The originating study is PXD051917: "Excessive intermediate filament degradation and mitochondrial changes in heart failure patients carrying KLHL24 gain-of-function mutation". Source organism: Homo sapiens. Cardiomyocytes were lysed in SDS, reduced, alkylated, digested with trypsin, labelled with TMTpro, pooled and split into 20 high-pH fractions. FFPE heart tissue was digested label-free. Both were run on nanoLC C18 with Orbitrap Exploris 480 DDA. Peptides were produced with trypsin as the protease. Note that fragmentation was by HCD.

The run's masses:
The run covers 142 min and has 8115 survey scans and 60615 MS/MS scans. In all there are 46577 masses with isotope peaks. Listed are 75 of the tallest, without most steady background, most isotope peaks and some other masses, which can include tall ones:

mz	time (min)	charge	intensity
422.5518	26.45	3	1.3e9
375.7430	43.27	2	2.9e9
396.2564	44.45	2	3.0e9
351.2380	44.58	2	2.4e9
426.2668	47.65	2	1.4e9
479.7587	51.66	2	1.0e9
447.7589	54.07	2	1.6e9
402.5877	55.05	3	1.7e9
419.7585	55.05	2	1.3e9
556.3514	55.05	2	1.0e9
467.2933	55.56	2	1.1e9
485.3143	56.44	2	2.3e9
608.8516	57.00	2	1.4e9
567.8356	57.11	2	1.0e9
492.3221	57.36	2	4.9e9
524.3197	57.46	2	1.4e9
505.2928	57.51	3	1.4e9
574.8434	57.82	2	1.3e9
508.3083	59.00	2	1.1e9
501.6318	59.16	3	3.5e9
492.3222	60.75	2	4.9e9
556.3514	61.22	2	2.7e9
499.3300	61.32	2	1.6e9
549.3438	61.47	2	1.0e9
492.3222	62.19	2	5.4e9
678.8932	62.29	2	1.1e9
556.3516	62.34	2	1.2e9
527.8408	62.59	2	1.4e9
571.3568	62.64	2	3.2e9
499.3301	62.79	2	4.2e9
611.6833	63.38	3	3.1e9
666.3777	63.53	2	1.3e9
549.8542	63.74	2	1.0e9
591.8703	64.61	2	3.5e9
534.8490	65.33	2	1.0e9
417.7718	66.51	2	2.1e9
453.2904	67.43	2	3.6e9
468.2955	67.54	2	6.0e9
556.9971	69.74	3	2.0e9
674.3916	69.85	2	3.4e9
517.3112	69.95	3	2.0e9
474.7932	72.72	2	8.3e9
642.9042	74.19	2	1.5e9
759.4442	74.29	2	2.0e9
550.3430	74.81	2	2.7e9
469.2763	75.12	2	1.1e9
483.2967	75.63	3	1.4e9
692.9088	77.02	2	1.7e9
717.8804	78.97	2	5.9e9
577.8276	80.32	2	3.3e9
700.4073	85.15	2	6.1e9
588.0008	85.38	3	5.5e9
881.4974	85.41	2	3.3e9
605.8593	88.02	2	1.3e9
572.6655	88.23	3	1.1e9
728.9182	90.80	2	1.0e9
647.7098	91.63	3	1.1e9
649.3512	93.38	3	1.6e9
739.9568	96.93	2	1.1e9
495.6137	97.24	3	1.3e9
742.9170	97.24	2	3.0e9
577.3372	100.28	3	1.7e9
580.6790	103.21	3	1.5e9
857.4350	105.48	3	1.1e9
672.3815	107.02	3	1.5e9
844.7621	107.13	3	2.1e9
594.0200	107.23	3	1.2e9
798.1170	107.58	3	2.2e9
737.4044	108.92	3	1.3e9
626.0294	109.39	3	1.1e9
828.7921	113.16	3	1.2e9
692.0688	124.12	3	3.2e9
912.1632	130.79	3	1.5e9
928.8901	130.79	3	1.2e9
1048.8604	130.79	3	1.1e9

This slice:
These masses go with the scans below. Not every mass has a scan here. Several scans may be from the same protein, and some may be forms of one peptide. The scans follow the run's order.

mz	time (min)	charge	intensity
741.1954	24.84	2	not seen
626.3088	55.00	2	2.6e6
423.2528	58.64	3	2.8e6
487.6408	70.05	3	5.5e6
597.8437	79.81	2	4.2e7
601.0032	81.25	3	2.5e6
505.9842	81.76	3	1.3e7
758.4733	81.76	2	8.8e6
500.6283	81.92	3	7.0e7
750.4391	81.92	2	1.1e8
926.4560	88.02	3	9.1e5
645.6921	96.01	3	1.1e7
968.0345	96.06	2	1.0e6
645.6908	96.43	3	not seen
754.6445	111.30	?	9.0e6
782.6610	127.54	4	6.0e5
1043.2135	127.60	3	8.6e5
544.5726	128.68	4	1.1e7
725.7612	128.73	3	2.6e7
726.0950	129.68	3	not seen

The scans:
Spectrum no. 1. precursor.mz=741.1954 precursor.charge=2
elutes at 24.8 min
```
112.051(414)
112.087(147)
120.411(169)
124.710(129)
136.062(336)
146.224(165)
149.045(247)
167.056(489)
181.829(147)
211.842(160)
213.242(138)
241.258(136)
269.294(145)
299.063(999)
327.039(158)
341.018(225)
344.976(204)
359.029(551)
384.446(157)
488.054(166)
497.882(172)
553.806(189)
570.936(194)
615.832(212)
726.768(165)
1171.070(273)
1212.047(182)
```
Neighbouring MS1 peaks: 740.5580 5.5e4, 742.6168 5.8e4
Labelled peaks: no ion series assigned
Best hit: unidentified

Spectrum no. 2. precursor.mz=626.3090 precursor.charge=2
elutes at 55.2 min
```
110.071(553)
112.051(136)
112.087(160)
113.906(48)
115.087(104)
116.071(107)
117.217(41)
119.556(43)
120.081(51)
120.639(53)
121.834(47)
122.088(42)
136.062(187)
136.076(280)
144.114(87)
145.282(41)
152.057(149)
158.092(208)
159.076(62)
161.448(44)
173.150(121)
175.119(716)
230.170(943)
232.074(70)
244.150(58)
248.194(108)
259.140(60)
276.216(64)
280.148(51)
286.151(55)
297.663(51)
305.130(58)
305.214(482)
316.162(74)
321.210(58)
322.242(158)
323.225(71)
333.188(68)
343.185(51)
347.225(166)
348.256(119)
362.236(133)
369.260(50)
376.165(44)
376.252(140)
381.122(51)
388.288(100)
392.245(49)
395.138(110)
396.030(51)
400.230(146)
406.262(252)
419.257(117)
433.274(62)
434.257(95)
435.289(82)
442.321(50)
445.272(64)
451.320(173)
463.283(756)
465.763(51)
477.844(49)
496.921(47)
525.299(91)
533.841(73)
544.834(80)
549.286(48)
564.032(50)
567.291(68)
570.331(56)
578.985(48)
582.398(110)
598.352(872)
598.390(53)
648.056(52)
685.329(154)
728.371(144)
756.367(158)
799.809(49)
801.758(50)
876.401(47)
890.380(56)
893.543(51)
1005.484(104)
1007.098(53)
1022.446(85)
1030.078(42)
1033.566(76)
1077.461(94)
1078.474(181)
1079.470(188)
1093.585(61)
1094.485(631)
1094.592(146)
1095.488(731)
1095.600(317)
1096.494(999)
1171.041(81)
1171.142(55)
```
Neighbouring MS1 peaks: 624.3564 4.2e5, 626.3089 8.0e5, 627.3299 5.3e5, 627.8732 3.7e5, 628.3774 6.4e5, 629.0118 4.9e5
Labelled peaks: 175.12: y1, 333.19: y3, 567.29: y5, 890.38: y7, 362.24: b1, 525.30: b2, 685.33: b3, 756.37: b4, 158.09: y1-NH3, 259.14: y2-NH3, 316.16: y3-NH3, 728.37: a4, 112.09: Imm-R-NH3, 136.08: Imm-Y, 305.21: intact tag
Best hit: (+304.21)-GYC(+57.02)AYGTR, 90%
From: E3 ubiquitin-protein ligase makorin-2 (MKRN2, Q9H000)

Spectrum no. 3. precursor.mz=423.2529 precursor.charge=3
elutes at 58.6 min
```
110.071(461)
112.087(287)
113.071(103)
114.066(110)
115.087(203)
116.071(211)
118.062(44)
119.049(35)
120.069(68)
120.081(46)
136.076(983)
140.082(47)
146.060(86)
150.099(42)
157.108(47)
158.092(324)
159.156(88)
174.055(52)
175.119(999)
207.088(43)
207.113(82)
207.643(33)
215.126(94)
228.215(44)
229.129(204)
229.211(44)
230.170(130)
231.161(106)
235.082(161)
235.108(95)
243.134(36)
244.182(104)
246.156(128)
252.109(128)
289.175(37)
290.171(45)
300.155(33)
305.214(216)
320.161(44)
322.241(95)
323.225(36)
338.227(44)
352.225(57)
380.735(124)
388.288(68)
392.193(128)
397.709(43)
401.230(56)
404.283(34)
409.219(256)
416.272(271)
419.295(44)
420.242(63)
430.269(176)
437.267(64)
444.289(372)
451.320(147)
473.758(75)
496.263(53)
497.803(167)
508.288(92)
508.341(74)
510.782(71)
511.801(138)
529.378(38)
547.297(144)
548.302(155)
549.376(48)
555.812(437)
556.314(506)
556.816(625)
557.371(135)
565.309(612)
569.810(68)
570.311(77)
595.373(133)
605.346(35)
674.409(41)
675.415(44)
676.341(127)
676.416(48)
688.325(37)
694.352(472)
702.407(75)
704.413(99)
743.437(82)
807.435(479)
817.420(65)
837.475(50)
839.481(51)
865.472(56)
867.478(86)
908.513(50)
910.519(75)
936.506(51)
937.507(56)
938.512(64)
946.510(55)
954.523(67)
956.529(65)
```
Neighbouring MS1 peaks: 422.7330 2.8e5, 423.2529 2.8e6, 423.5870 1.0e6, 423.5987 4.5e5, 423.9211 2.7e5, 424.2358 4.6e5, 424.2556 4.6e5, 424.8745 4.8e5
Labelled peaks: no ion series assigned
Best hit: no confident match

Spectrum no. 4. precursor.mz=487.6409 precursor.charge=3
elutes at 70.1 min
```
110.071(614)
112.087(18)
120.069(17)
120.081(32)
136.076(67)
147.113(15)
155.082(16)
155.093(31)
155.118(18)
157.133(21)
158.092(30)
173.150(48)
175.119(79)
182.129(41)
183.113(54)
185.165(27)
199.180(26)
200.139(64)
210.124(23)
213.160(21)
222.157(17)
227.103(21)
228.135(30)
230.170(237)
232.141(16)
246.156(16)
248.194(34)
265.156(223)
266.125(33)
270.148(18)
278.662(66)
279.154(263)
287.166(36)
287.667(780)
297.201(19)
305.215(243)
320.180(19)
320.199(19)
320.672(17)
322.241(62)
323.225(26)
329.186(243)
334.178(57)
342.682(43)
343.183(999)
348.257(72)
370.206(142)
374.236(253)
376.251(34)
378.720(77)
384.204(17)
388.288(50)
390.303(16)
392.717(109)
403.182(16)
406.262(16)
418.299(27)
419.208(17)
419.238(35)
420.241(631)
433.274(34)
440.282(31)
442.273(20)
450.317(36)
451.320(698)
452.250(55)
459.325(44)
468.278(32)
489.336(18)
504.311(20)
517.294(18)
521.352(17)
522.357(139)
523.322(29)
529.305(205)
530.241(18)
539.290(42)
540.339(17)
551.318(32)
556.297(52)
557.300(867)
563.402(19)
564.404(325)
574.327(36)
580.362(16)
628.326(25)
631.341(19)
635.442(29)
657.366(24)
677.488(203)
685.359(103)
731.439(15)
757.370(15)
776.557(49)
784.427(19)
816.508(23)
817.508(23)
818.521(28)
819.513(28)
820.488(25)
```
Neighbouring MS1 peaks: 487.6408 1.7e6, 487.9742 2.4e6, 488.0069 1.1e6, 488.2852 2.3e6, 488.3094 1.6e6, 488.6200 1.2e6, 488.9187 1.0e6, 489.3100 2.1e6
Labelled peaks: 451.32: y1, 564.40: y2, 677.49: y3, 776.56: y4, 420.24: b1, 557.30: b2, 279.15: b2^2+, 685.36: b3, 343.18: b3^2+, 784.43: b4, 392.72: b4^2+, 539.29: b2-H2O, 270.15: b2-H2O^2+, 334.18: b3-H2O^2+, 384.20: b4-NH3^2+, 529.31: a2, 657.37: a3, 185.17: VL-CO internal, 200.14: QV-CO internal, 213.16: VL internal, 228.14: QV internal, 266.13: HQ internal, 110.07: Imm-H, 305.22: intact tag
Best hit: (+304.21)-DHQVLIK(+304.21), 99%
From: Quinone oxidoreductase (CRYZ, Q08257)

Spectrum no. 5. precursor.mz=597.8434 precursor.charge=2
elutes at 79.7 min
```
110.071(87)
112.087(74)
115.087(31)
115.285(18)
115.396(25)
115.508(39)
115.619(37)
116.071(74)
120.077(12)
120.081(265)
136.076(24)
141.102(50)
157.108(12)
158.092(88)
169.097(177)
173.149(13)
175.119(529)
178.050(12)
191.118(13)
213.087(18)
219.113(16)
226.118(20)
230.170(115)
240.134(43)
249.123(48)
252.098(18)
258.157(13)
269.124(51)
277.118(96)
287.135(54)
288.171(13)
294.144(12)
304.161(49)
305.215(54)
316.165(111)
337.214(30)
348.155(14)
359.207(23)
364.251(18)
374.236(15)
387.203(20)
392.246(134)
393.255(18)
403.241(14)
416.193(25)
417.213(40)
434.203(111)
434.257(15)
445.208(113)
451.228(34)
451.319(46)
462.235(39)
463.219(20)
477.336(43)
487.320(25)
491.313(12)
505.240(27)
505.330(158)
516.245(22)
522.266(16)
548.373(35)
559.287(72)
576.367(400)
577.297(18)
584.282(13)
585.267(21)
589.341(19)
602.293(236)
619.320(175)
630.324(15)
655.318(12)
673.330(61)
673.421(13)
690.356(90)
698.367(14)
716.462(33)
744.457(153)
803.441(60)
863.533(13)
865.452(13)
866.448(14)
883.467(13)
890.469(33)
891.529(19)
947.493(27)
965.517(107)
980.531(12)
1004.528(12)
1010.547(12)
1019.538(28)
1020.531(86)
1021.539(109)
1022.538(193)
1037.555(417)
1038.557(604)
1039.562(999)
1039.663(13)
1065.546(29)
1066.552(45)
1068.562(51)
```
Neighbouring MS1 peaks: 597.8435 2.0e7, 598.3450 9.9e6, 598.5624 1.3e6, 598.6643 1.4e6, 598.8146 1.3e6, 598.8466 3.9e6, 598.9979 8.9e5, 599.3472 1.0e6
Labelled peaks: 175.12: y1, 304.16: y2, 451.23: y3, 522.27: y4, 619.32: y5, 690.36: y6, 803.44: y7, 392.25: b1, 505.33: b2, 576.37: b3, 673.42: b4, 744.46: b5, 891.53: b6, 157.11: y1-H2O, 158.09: y1-NH3, 287.14: y2-NH3, 434.20: y3-NH3, 505.24: y4-NH3, 602.29: y5-NH3, 673.33: y6-NH3, 487.32: b2-H2O, 364.25: a1, 477.34: a2, 548.37: a3, 716.46: a5, 863.53: a6, 240.13: APA internal, 316.17: PAF internal, 348.16: AFE internal, 387.20: APAF internal, 445.21: PAFE internal, 112.09: Imm-R-NH3, 120.08: Imm-F, 305.22: intact tag
Best hit: (+304.21)-SLAPAFER, 99%
From: D-glutamate cyclase, mitochondrial (DGLUCY, Q7Z3D6)

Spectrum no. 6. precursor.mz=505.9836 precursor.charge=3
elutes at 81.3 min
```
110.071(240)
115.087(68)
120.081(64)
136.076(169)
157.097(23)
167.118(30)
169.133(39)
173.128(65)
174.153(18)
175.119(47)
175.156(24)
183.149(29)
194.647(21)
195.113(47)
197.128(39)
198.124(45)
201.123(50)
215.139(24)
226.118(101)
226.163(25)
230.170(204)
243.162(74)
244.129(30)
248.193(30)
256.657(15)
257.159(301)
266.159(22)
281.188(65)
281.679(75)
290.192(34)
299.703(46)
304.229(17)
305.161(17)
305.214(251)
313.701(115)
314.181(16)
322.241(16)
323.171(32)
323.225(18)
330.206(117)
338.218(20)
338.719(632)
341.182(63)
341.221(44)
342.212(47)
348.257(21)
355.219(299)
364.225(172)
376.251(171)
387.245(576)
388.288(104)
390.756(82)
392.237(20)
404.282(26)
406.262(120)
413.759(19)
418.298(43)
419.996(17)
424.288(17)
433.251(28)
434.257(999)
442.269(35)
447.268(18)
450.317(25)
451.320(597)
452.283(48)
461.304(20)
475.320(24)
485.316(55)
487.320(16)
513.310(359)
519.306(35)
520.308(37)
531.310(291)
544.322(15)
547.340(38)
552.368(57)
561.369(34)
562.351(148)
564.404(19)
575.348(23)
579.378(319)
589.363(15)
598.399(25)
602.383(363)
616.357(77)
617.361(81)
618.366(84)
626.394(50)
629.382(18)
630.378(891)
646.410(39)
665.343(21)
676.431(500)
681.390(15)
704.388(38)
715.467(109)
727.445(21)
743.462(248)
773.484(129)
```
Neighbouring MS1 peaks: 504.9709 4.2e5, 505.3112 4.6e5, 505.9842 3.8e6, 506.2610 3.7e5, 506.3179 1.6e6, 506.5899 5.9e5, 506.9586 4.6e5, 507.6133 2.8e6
Labelled peaks: 451.32: y1, 226.16: y1^2+, 579.38: y2, 290.19: y2^2+, 676.43: y3, 338.72: y3^2+, 773.48: y4, 387.25: y4^2+, 434.26: b1, 531.31: b2, 630.38: b3, 743.46: b4, 561.37: y2-H2O, 562.35: y2-NH3, 281.68: y2-NH3^2+, 330.21: y3-NH3^2+, 406.26: a1, 602.38: a3, 715.47: a4, 167.12: PP-CO internal, 169.13: PV-CO internal, 195.11: PP internal, 197.13: PV internal, 198.12: PQ-CO internal, 226.12: PQ internal, 323.17: PPQ internal, 305.21: intact tag
Best hit: (+304.21)-EPVLPPQK(+304.21), 99%
From: NADH dehydrogenase [ubiquinone] 1 beta subcomplex subunit 6 (NDUFB6, O95139)

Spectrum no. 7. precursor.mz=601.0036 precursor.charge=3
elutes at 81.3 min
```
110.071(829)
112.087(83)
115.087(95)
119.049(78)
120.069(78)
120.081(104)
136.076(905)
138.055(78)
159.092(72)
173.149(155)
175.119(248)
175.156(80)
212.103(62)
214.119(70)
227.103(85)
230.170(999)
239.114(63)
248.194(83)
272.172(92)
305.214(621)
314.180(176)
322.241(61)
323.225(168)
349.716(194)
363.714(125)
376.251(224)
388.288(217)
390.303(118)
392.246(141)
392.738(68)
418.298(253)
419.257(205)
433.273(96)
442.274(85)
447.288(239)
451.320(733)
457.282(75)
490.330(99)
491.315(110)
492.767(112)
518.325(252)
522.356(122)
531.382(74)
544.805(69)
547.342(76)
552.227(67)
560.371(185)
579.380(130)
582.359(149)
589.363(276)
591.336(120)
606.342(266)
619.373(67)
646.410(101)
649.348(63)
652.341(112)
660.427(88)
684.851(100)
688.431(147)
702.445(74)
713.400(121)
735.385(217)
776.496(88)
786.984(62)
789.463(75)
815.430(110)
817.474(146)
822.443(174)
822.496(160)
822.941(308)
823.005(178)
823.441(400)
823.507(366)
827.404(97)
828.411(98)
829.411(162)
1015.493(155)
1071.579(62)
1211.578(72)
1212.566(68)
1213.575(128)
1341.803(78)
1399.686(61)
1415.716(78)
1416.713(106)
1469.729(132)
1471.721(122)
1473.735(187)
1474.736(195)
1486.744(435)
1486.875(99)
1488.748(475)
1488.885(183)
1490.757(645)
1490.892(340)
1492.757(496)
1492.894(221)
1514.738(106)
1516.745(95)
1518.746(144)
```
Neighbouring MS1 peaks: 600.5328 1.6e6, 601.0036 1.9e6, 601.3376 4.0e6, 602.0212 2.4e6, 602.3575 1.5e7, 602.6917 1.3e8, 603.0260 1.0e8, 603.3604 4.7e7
Labelled peaks: 451.32: y1, 582.36: y2, 713.40: y3, 492.77: y5^2+, 419.26: b1, 518.33: b2, 589.36: b3, 702.45: b4, 817.47: b5, 544.81: b7^2+, 1071.58: b7-NH3, 490.33: a2, 112.09: Imm-R-NH3, 305.21: intact tag
Best hit: (+304.21)-NVALDRDMMK(+304.21), 90%
From: Nuclear cap-binding protein subunit 3 (NCBP3, Q53F19)

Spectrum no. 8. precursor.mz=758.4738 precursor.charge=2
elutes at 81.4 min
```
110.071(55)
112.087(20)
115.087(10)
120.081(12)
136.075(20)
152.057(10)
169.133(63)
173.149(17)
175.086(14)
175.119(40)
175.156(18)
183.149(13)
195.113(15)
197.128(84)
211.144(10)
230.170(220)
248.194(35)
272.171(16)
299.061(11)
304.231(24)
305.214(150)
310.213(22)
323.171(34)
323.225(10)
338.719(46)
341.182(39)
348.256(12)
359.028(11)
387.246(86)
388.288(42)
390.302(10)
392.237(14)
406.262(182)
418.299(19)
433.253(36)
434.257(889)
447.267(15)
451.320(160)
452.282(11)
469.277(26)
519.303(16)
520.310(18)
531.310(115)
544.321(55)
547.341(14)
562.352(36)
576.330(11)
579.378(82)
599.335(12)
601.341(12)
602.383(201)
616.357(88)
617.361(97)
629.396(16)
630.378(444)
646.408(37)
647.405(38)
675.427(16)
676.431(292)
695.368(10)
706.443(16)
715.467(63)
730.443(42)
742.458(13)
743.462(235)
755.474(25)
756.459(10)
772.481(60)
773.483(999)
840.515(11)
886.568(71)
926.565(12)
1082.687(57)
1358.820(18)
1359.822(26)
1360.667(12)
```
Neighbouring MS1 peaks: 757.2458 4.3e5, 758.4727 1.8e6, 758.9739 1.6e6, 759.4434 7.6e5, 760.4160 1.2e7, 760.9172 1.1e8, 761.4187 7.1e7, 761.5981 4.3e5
Same neutral mass as scan 6, in a different charge state and at about the same time. Recurring here: that scan's b2, b3, b4, y1, y2, y3, y4 and y4^2+.
Labelled peaks: 451.32: y1, 579.38: y2, 676.43: y3, 773.48: y4, 387.25: y4^2+, 886.57: y5, 1082.69: y7, 434.26: b1, 531.31: b2, 630.38: b3, 743.46: b4, 840.52: b5, 562.35: y2-NH3, 755.47: y4-H2O, 756.46: y4-NH3, 406.26: a1, 602.38: a3, 715.47: a4, 169.13: PV-CO internal, 183.15: LP-CO internal, 195.11: PP internal, 197.13: PV internal, 211.14: LP internal, 310.21: PVL internal, 323.17: PPQ internal, 305.21: intact tag
Best hit: (+304.21)-EPVLPPQK(+304.21), 99%
From: NADH dehydrogenase [ubiquinone] 1 beta subcomplex subunit 6 (NDUFB6, O95139)

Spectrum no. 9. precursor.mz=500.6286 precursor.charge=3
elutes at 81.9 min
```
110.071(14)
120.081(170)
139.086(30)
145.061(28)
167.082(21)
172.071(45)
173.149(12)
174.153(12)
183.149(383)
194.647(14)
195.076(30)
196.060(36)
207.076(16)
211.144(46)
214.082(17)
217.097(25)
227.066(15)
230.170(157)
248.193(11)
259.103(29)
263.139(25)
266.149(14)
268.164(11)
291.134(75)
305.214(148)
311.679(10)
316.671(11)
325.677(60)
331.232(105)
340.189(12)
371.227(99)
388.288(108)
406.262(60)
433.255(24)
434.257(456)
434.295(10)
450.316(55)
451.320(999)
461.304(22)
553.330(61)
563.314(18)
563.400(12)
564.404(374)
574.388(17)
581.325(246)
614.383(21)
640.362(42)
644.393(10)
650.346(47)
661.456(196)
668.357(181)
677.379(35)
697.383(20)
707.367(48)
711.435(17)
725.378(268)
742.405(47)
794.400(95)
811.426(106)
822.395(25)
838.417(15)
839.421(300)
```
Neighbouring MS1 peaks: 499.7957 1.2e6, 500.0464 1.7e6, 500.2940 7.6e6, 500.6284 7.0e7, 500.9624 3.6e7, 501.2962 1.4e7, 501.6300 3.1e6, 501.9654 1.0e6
Labelled peaks: 451.32: y1, 564.40: y2, 661.46: y3, 331.23: y3^2+, 434.26: b1, 581.33: b2, 668.36: b3, 725.38: b4, 839.42: b5, 434.30: y1-NH3, 563.31: b2-H2O, 650.35: b3-H2O, 707.37: b4-H2O, 822.40: b5-NH3, 406.26: a1, 553.33: a2, 640.36: a3, 697.38: a4, 811.43: a5, 145.06: SG internal, 172.07: GN internal, 183.15: PI-CO internal, 211.14: PI internal, 259.10: SGN internal, 120.08: Imm-F, 305.21: intact tag
Best hit: (+304.21)-EFSGNPIK(+304.21), 99%
From: RNA-binding protein FUS (FUS, P35637)

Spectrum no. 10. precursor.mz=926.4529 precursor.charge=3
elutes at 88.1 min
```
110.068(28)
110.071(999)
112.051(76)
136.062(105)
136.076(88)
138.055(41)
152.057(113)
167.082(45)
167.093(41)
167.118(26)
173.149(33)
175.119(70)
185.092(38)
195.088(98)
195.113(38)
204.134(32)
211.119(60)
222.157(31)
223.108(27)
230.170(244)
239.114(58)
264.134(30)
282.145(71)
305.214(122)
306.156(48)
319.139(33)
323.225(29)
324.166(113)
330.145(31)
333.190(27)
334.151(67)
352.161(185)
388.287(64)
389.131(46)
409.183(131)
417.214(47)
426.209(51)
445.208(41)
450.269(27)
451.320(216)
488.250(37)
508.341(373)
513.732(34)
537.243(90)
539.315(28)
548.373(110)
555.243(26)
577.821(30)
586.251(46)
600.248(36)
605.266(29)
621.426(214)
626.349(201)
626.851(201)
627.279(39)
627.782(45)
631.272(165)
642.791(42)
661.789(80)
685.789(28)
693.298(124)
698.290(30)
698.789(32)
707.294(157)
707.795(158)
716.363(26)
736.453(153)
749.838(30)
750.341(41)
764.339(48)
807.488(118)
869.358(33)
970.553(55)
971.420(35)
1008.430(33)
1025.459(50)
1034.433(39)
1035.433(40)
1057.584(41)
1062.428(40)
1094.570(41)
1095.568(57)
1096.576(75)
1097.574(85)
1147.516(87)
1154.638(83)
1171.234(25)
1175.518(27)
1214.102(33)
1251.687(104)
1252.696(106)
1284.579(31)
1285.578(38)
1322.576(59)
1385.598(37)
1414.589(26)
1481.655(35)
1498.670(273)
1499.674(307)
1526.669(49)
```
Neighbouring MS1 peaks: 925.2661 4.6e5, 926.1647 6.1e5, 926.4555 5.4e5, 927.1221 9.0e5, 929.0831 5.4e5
Labelled peaks: 451.32: y1, 508.34: y2, 621.43: y3, 736.45: y4, 807.49: y5, 970.55: y6, 1057.58: y7, 1154.64: y8, 577.82: y8^2+, 1251.69: y9, 626.35: y9^2+, 352.16: b3, 409.18: b4, 537.24: b5, 869.36: b8, 1025.46: b9, 627.28: b11^2+, 707.29: b12^2+, 1526.67: b13, 334.15: b3-H2O, 1008.43: b9-NH3, 698.29: b12-H2O^2+, 324.17: a3, 1498.67: a13, 167.08: PS-H2O internal, 167.09: HG-CO internal, 167.12: PP-CO internal, 185.09: PS internal, 195.09: HG internal, 195.11: PP internal, 211.12: TH-CO internal, 239.11: TH internal, 264.13: PPS-H2O internal, 282.15: PPS internal, 389.13: PMC(+57.02) internal, 445.21: PPSY internal, 631.27: PPSYAD internal, 110.07: Imm-H, 136.08: Imm-Y, 305.21: intact tag, 626.85: y9^2+ 13C, 627.78: b11^2+ 13C, 698.79: b12-H2O^2+ 13C, 707.80: b12^2+ 13C, 1252.70: y9 13C, 1499.67: a13 13C
Best hit: (+42.01)-ATHGQTC(+57.02)ARPMC(+57.02)IPPSYADLGK(+304.21), 99%
From: Non-selective voltage-gated ion channel VDAC2 (VDAC2, P45880)

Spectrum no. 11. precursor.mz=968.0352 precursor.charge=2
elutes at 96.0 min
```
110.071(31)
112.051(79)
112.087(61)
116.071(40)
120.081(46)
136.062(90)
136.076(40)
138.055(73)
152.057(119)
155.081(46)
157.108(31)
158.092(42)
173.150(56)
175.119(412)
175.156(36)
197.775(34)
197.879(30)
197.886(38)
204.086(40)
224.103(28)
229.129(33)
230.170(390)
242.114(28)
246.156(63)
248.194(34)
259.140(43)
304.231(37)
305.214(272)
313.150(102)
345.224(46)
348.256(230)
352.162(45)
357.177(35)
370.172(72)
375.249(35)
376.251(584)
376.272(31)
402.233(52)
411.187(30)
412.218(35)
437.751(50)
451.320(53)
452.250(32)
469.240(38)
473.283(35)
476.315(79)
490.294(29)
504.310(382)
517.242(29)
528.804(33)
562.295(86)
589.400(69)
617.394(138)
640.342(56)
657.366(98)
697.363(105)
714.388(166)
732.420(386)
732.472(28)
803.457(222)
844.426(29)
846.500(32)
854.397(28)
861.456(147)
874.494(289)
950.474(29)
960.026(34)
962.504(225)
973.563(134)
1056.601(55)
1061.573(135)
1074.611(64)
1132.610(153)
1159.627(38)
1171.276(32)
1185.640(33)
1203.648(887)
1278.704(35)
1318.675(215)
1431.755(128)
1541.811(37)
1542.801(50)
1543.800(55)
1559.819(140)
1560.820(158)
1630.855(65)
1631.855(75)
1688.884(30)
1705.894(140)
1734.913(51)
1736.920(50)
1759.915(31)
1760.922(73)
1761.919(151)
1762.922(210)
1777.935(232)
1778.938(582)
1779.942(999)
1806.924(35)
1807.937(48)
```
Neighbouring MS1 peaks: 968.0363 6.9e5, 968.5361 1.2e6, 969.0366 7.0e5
Labelled peaks: 175.12: y1, 246.16: y2, 345.22: y3, 473.28: y4, 657.37: y6, 714.39: y7, 861.46: y8, 962.50: y9, 1061.57: y10, 1132.61: y11, 1203.65: y12, 1318.68: y13, 1431.76: y14, 1559.82: y15, 376.25: b1, 504.31: b2, 617.39: b3, 732.42: b4, 803.46: b5, 874.49: b6, 973.56: b7, 1074.61: b8, 1278.70: b10, 157.11: y1-H2O, 158.09: y1-NH3, 229.13: y2-NH3, 640.34: y6-NH3, 697.36: y7-NH3, 844.43: y8-NH3, 1185.64: y12-H2O, 1541.81: y15-H2O, 1542.80: y15-NH3, 1056.60: b8-H2O, 348.26: a1, 476.32: a2, 589.40: a3, 846.50: a6, 155.08: GP internal, 224.10: GPS-H2O internal, 242.11: GPS internal, 313.15: PSQ internal, 357.18: QLD internal, 370.17: GPSQ internal, 412.22: PSQV internal, 112.09: Imm-R-NH3, 120.08: Imm-F, 305.21: intact tag, 1543.80: y15-NH3 13C, 1560.82: y15 13C
Best hit: (+304.21)-AQLDAAVTFGPSQVAR, 99%
From: Arylsulfatase A (ARSA, P15289)

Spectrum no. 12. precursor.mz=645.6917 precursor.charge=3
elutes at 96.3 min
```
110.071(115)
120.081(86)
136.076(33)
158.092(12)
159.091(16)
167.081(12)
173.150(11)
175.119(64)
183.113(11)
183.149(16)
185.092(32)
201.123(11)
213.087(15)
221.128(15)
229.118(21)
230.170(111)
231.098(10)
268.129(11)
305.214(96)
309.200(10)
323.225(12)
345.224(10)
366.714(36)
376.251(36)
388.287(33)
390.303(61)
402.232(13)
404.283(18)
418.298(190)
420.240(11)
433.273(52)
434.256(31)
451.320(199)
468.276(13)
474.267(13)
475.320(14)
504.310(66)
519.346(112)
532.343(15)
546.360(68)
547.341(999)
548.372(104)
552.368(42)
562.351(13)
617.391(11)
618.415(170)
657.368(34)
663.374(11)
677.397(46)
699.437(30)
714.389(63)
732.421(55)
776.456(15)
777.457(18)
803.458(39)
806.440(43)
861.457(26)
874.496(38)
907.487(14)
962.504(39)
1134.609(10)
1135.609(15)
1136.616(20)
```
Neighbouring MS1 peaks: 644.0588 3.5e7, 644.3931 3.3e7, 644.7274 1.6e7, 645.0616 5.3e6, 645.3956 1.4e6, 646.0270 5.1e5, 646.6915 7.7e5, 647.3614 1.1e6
The same neutral mass as scan 11, in a different charge state and at about the same time. Recurring here: scan 11's b5, b6, y1, y3, y6, y7, y8 and y9.
Labelled peaks: 175.12: y1, 345.22: y3, 657.37: y6, 714.39: y7, 861.46: y8, 962.50: y9, 376.25: b1, 504.31: b2, 617.39: b3, 732.42: b4, 803.46: b5, 874.50: b6, 158.09: y1-NH3, 120.08: Imm-F, 305.21: intact tag
Best hit: (+304.21)-AQLDAAVTFGPSQVAR, 99%
From: Arylsulfatase A (ARSA, P15289)

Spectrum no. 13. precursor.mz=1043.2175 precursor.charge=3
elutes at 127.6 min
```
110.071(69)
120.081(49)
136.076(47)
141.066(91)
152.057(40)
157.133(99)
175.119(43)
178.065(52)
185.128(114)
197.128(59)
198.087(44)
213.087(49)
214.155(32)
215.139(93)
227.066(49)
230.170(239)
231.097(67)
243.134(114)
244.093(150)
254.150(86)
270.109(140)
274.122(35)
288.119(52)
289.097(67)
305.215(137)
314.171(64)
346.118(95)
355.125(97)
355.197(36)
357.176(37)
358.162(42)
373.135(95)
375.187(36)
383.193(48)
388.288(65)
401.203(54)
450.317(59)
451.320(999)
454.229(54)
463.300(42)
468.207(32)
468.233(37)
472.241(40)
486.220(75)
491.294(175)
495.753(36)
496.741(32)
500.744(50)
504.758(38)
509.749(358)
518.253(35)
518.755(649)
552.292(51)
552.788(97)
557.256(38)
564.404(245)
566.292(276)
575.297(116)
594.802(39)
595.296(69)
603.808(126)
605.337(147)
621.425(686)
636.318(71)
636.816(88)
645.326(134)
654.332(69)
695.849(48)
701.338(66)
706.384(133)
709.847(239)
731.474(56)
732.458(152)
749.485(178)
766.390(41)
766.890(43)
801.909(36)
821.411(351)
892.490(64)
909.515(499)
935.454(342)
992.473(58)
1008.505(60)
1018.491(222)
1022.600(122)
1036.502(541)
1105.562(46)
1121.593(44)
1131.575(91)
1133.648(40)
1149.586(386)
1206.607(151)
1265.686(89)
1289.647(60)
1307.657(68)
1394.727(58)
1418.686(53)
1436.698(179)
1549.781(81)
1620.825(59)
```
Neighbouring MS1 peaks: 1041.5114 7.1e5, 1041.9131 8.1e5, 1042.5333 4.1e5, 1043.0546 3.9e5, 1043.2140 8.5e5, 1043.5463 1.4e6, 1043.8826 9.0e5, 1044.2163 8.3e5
Labelled peaks: 451.32: y1, 564.40: y2, 621.43: y3, 749.49: y4, 909.52: y5, 1022.60: y6, 1265.69: y8, 1394.73: y9, 491.29: b1, 605.34: b2, 706.38: b3, 821.41: b4, 935.45: b5, 1036.50: b6, 1149.59: b7, 1206.61: b8, 1307.66: b9, 1436.70: b10, 1549.78: b11, 1620.83: b12, 731.47: y4-H2O, 732.46: y4-NH3, 892.49: y5-NH3, 1018.49: b6-H2O, 1131.58: b7-H2O, 1289.65: b9-H2O, 1418.69: b10-H2O, 463.30: a1, 1008.51: a6, 1121.59: a7, 157.13: IA-CO internal, 185.13: IA internal, 197.13: TL-H2O internal, 213.09: TE-H2O internal, 215.14: TL internal, 231.10: TE internal, 243.13: EI internal, 244.09: DQ internal, 270.11: GTE-H2O internal, 274.12: IC(+57.02) internal, 288.12: GTE internal, 289.10: C(+57.02)Q internal, 314.17: EIA internal, 346.12: C(+57.02)QG internal, 355.13: EDQ-H2O internal, 357.18: DQI internal, 358.16: IED internal, 373.14: EDQ internal, 401.20: LGTE internal, 486.22: IEDQ internal, 305.22: intact tag
Best hit: (+304.21)-WNTDNTLGTEIAIEDQIC(+57.02)QGLK(+304.21), 99%
From: Non-selective voltage-gated ion channel VDAC2 (VDAC2, P45880)

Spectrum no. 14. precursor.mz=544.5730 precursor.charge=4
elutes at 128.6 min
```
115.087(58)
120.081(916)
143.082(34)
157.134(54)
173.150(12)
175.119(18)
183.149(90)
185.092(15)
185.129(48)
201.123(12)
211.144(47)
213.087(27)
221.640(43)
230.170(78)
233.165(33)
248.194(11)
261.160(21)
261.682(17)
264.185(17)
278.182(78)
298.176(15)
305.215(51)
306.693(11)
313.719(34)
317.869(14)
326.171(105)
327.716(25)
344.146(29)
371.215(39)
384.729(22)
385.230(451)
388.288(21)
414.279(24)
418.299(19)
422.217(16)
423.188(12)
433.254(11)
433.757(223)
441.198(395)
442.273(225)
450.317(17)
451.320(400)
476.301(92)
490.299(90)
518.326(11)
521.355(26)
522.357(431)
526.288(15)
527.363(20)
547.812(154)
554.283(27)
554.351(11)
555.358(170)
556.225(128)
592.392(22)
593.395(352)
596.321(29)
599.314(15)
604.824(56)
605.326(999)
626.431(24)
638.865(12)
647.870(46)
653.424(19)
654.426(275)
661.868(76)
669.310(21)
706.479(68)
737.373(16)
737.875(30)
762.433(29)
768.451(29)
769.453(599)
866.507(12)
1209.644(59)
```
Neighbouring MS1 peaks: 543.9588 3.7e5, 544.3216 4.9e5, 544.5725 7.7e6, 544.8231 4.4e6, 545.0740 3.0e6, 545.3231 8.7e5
Labelled peaks: 451.32: y1, 522.36: y2, 261.68: y2^2+, 593.40: y3, 706.48: y4, 442.27: b1, 221.64: b1^2+, 555.36: b2, 278.18: b2^2+, 654.43: b3, 327.72: b3^2+, 769.45: b4, 385.23: b4^2+, 866.51: b5, 433.76: b5^2+, 490.30: b6^2+, 547.81: b7^2+, 1209.64: b8, 605.33: b8^2+, 661.87: b9^2+, 596.32: b8-H2O^2+, 414.28: a1, 527.36: a2, 626.43: a3, 115.09: AA-CO internal, 143.08: AA internal, 157.13: LA-CO internal, 183.15: PI-CO internal, 185.09: DP-CO internal, 185.13: LA internal, 211.14: PI internal, 213.09: DP internal, 233.17: LF-CO internal, 261.16: LF internal, 326.17: DPI internal, 344.15: IDD internal, 441.20: DPID internal, 554.28: PIDDL internal, 120.08: Imm-F, 305.22: intact tag
Best hit: (+304.21)-HLVDPIDDLFLAAK(+304.21), 99%
From: D-glutamate cyclase, mitochondrial (DGLUCY, Q7Z3D6)

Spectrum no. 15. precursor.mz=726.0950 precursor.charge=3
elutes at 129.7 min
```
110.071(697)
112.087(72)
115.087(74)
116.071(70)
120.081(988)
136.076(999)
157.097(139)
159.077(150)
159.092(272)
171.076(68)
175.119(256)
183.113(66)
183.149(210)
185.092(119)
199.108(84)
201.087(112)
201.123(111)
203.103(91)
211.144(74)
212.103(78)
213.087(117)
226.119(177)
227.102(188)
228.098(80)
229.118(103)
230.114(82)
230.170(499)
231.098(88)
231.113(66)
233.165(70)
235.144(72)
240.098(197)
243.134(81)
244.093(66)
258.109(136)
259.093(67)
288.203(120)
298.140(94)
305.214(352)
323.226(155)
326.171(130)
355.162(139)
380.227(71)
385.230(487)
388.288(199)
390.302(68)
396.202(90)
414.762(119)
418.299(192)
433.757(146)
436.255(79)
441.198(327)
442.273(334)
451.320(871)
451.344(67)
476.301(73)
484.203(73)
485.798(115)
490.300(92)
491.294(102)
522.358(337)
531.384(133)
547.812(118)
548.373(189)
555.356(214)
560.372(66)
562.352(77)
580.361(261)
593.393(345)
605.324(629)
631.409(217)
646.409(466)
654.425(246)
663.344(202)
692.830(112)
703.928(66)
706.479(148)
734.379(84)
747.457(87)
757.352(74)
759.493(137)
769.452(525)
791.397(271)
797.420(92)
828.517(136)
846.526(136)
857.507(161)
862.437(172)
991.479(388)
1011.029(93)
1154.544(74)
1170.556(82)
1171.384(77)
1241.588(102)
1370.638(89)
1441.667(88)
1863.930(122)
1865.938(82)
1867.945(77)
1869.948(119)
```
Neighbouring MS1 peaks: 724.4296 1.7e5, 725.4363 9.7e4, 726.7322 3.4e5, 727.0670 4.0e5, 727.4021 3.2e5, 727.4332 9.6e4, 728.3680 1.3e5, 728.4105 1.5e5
Labelled peaks: 451.32: y1, 522.36: y2, 593.39: y3, 706.48: y4, 442.27: b1, 555.36: b2, 654.43: b3, 769.45: b4, 385.23: b4^2+, 433.76: b5^2+, 490.30: b6^2+, 547.81: b7^2+, 605.32: b8^2+, 326.17: DPI internal, 441.20: DPID internal, 110.07: Imm-H, 120.08: Imm-F, 305.21: intact tag
Best hit: (+304.21)-HLVDPIDDLFLAAK(+304.21) with an M+1 precursor, 99%
From: D-glutamate cyclase, mitochondrial (DGLUCY, Q7Z3D6)

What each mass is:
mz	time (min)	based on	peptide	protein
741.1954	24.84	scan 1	no label	-
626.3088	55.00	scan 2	(+304.21)-GYC(+57.02)AYGTR	MKRN2
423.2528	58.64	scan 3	no label	-
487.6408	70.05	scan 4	(+304.21)-DHQVLIK(+304.21)	CRYZ
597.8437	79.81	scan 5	(+304.21)-SLAPAFER	DGLUCY
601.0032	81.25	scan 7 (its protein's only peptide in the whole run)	(+304.21)-NVALDRDMMK(+304.21)	NCBP3 (rests on one peptide)
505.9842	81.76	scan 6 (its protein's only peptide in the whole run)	(+304.21)-EPVLPPQK(+304.21)	NDUFB6 (rests on one peptide)
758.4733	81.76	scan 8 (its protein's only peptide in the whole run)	(+304.21)-EPVLPPQK(+304.21)	NDUFB6 (rests on one peptide)
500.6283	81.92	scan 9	(+304.21)-EFSGNPIK(+304.21)	FUS
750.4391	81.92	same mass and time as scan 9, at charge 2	(+304.21)-EFSGNPIK(+304.21)	FUS
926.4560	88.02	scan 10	(+42.01)-ATHGQTC(+57.02)ARPMC(+57.02)IPPSYADLGK(+304.21)	VDAC2
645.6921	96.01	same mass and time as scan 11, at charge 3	(+304.21)-AQLDAAVTFGPSQVAR	ARSA
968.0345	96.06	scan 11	(+304.21)-AQLDAAVTFGPSQVAR	ARSA
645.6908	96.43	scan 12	(+304.21)-AQLDAAVTFGPSQVAR	ARSA
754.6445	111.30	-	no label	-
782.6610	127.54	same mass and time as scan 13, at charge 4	(+304.21)-WNTDNTLGTEIAIEDQIC(+57.02)QGLK(+304.21)	VDAC2
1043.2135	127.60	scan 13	(+304.21)-WNTDNTLGTEIAIEDQIC(+57.02)QGLK(+304.21)	VDAC2
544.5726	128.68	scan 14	(+304.21)-HLVDPIDDLFLAAK(+304.21)	DGLUCY
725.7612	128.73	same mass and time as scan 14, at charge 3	(+304.21)-HLVDPIDDLFLAAK(+304.21)	DGLUCY
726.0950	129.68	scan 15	(+304.21)-HLVDPIDDLFLAAK(+304.21) with an M+1 precursor	DGLUCY

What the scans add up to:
- Scans 5, 14 and 15: 2 peptides of D-glutamate cyclase, mitochondrial (DGLUCY, Q7Z3D6). These scans cover residues 47-54 and 455-468 of its 616 residues.
- Scans 10 and 13: 2 peptides of Non-selective voltage-gated ion channel VDAC2 (VDAC2, P45880). These scans cover residues 2-23 and 86-107 of its 294 residues.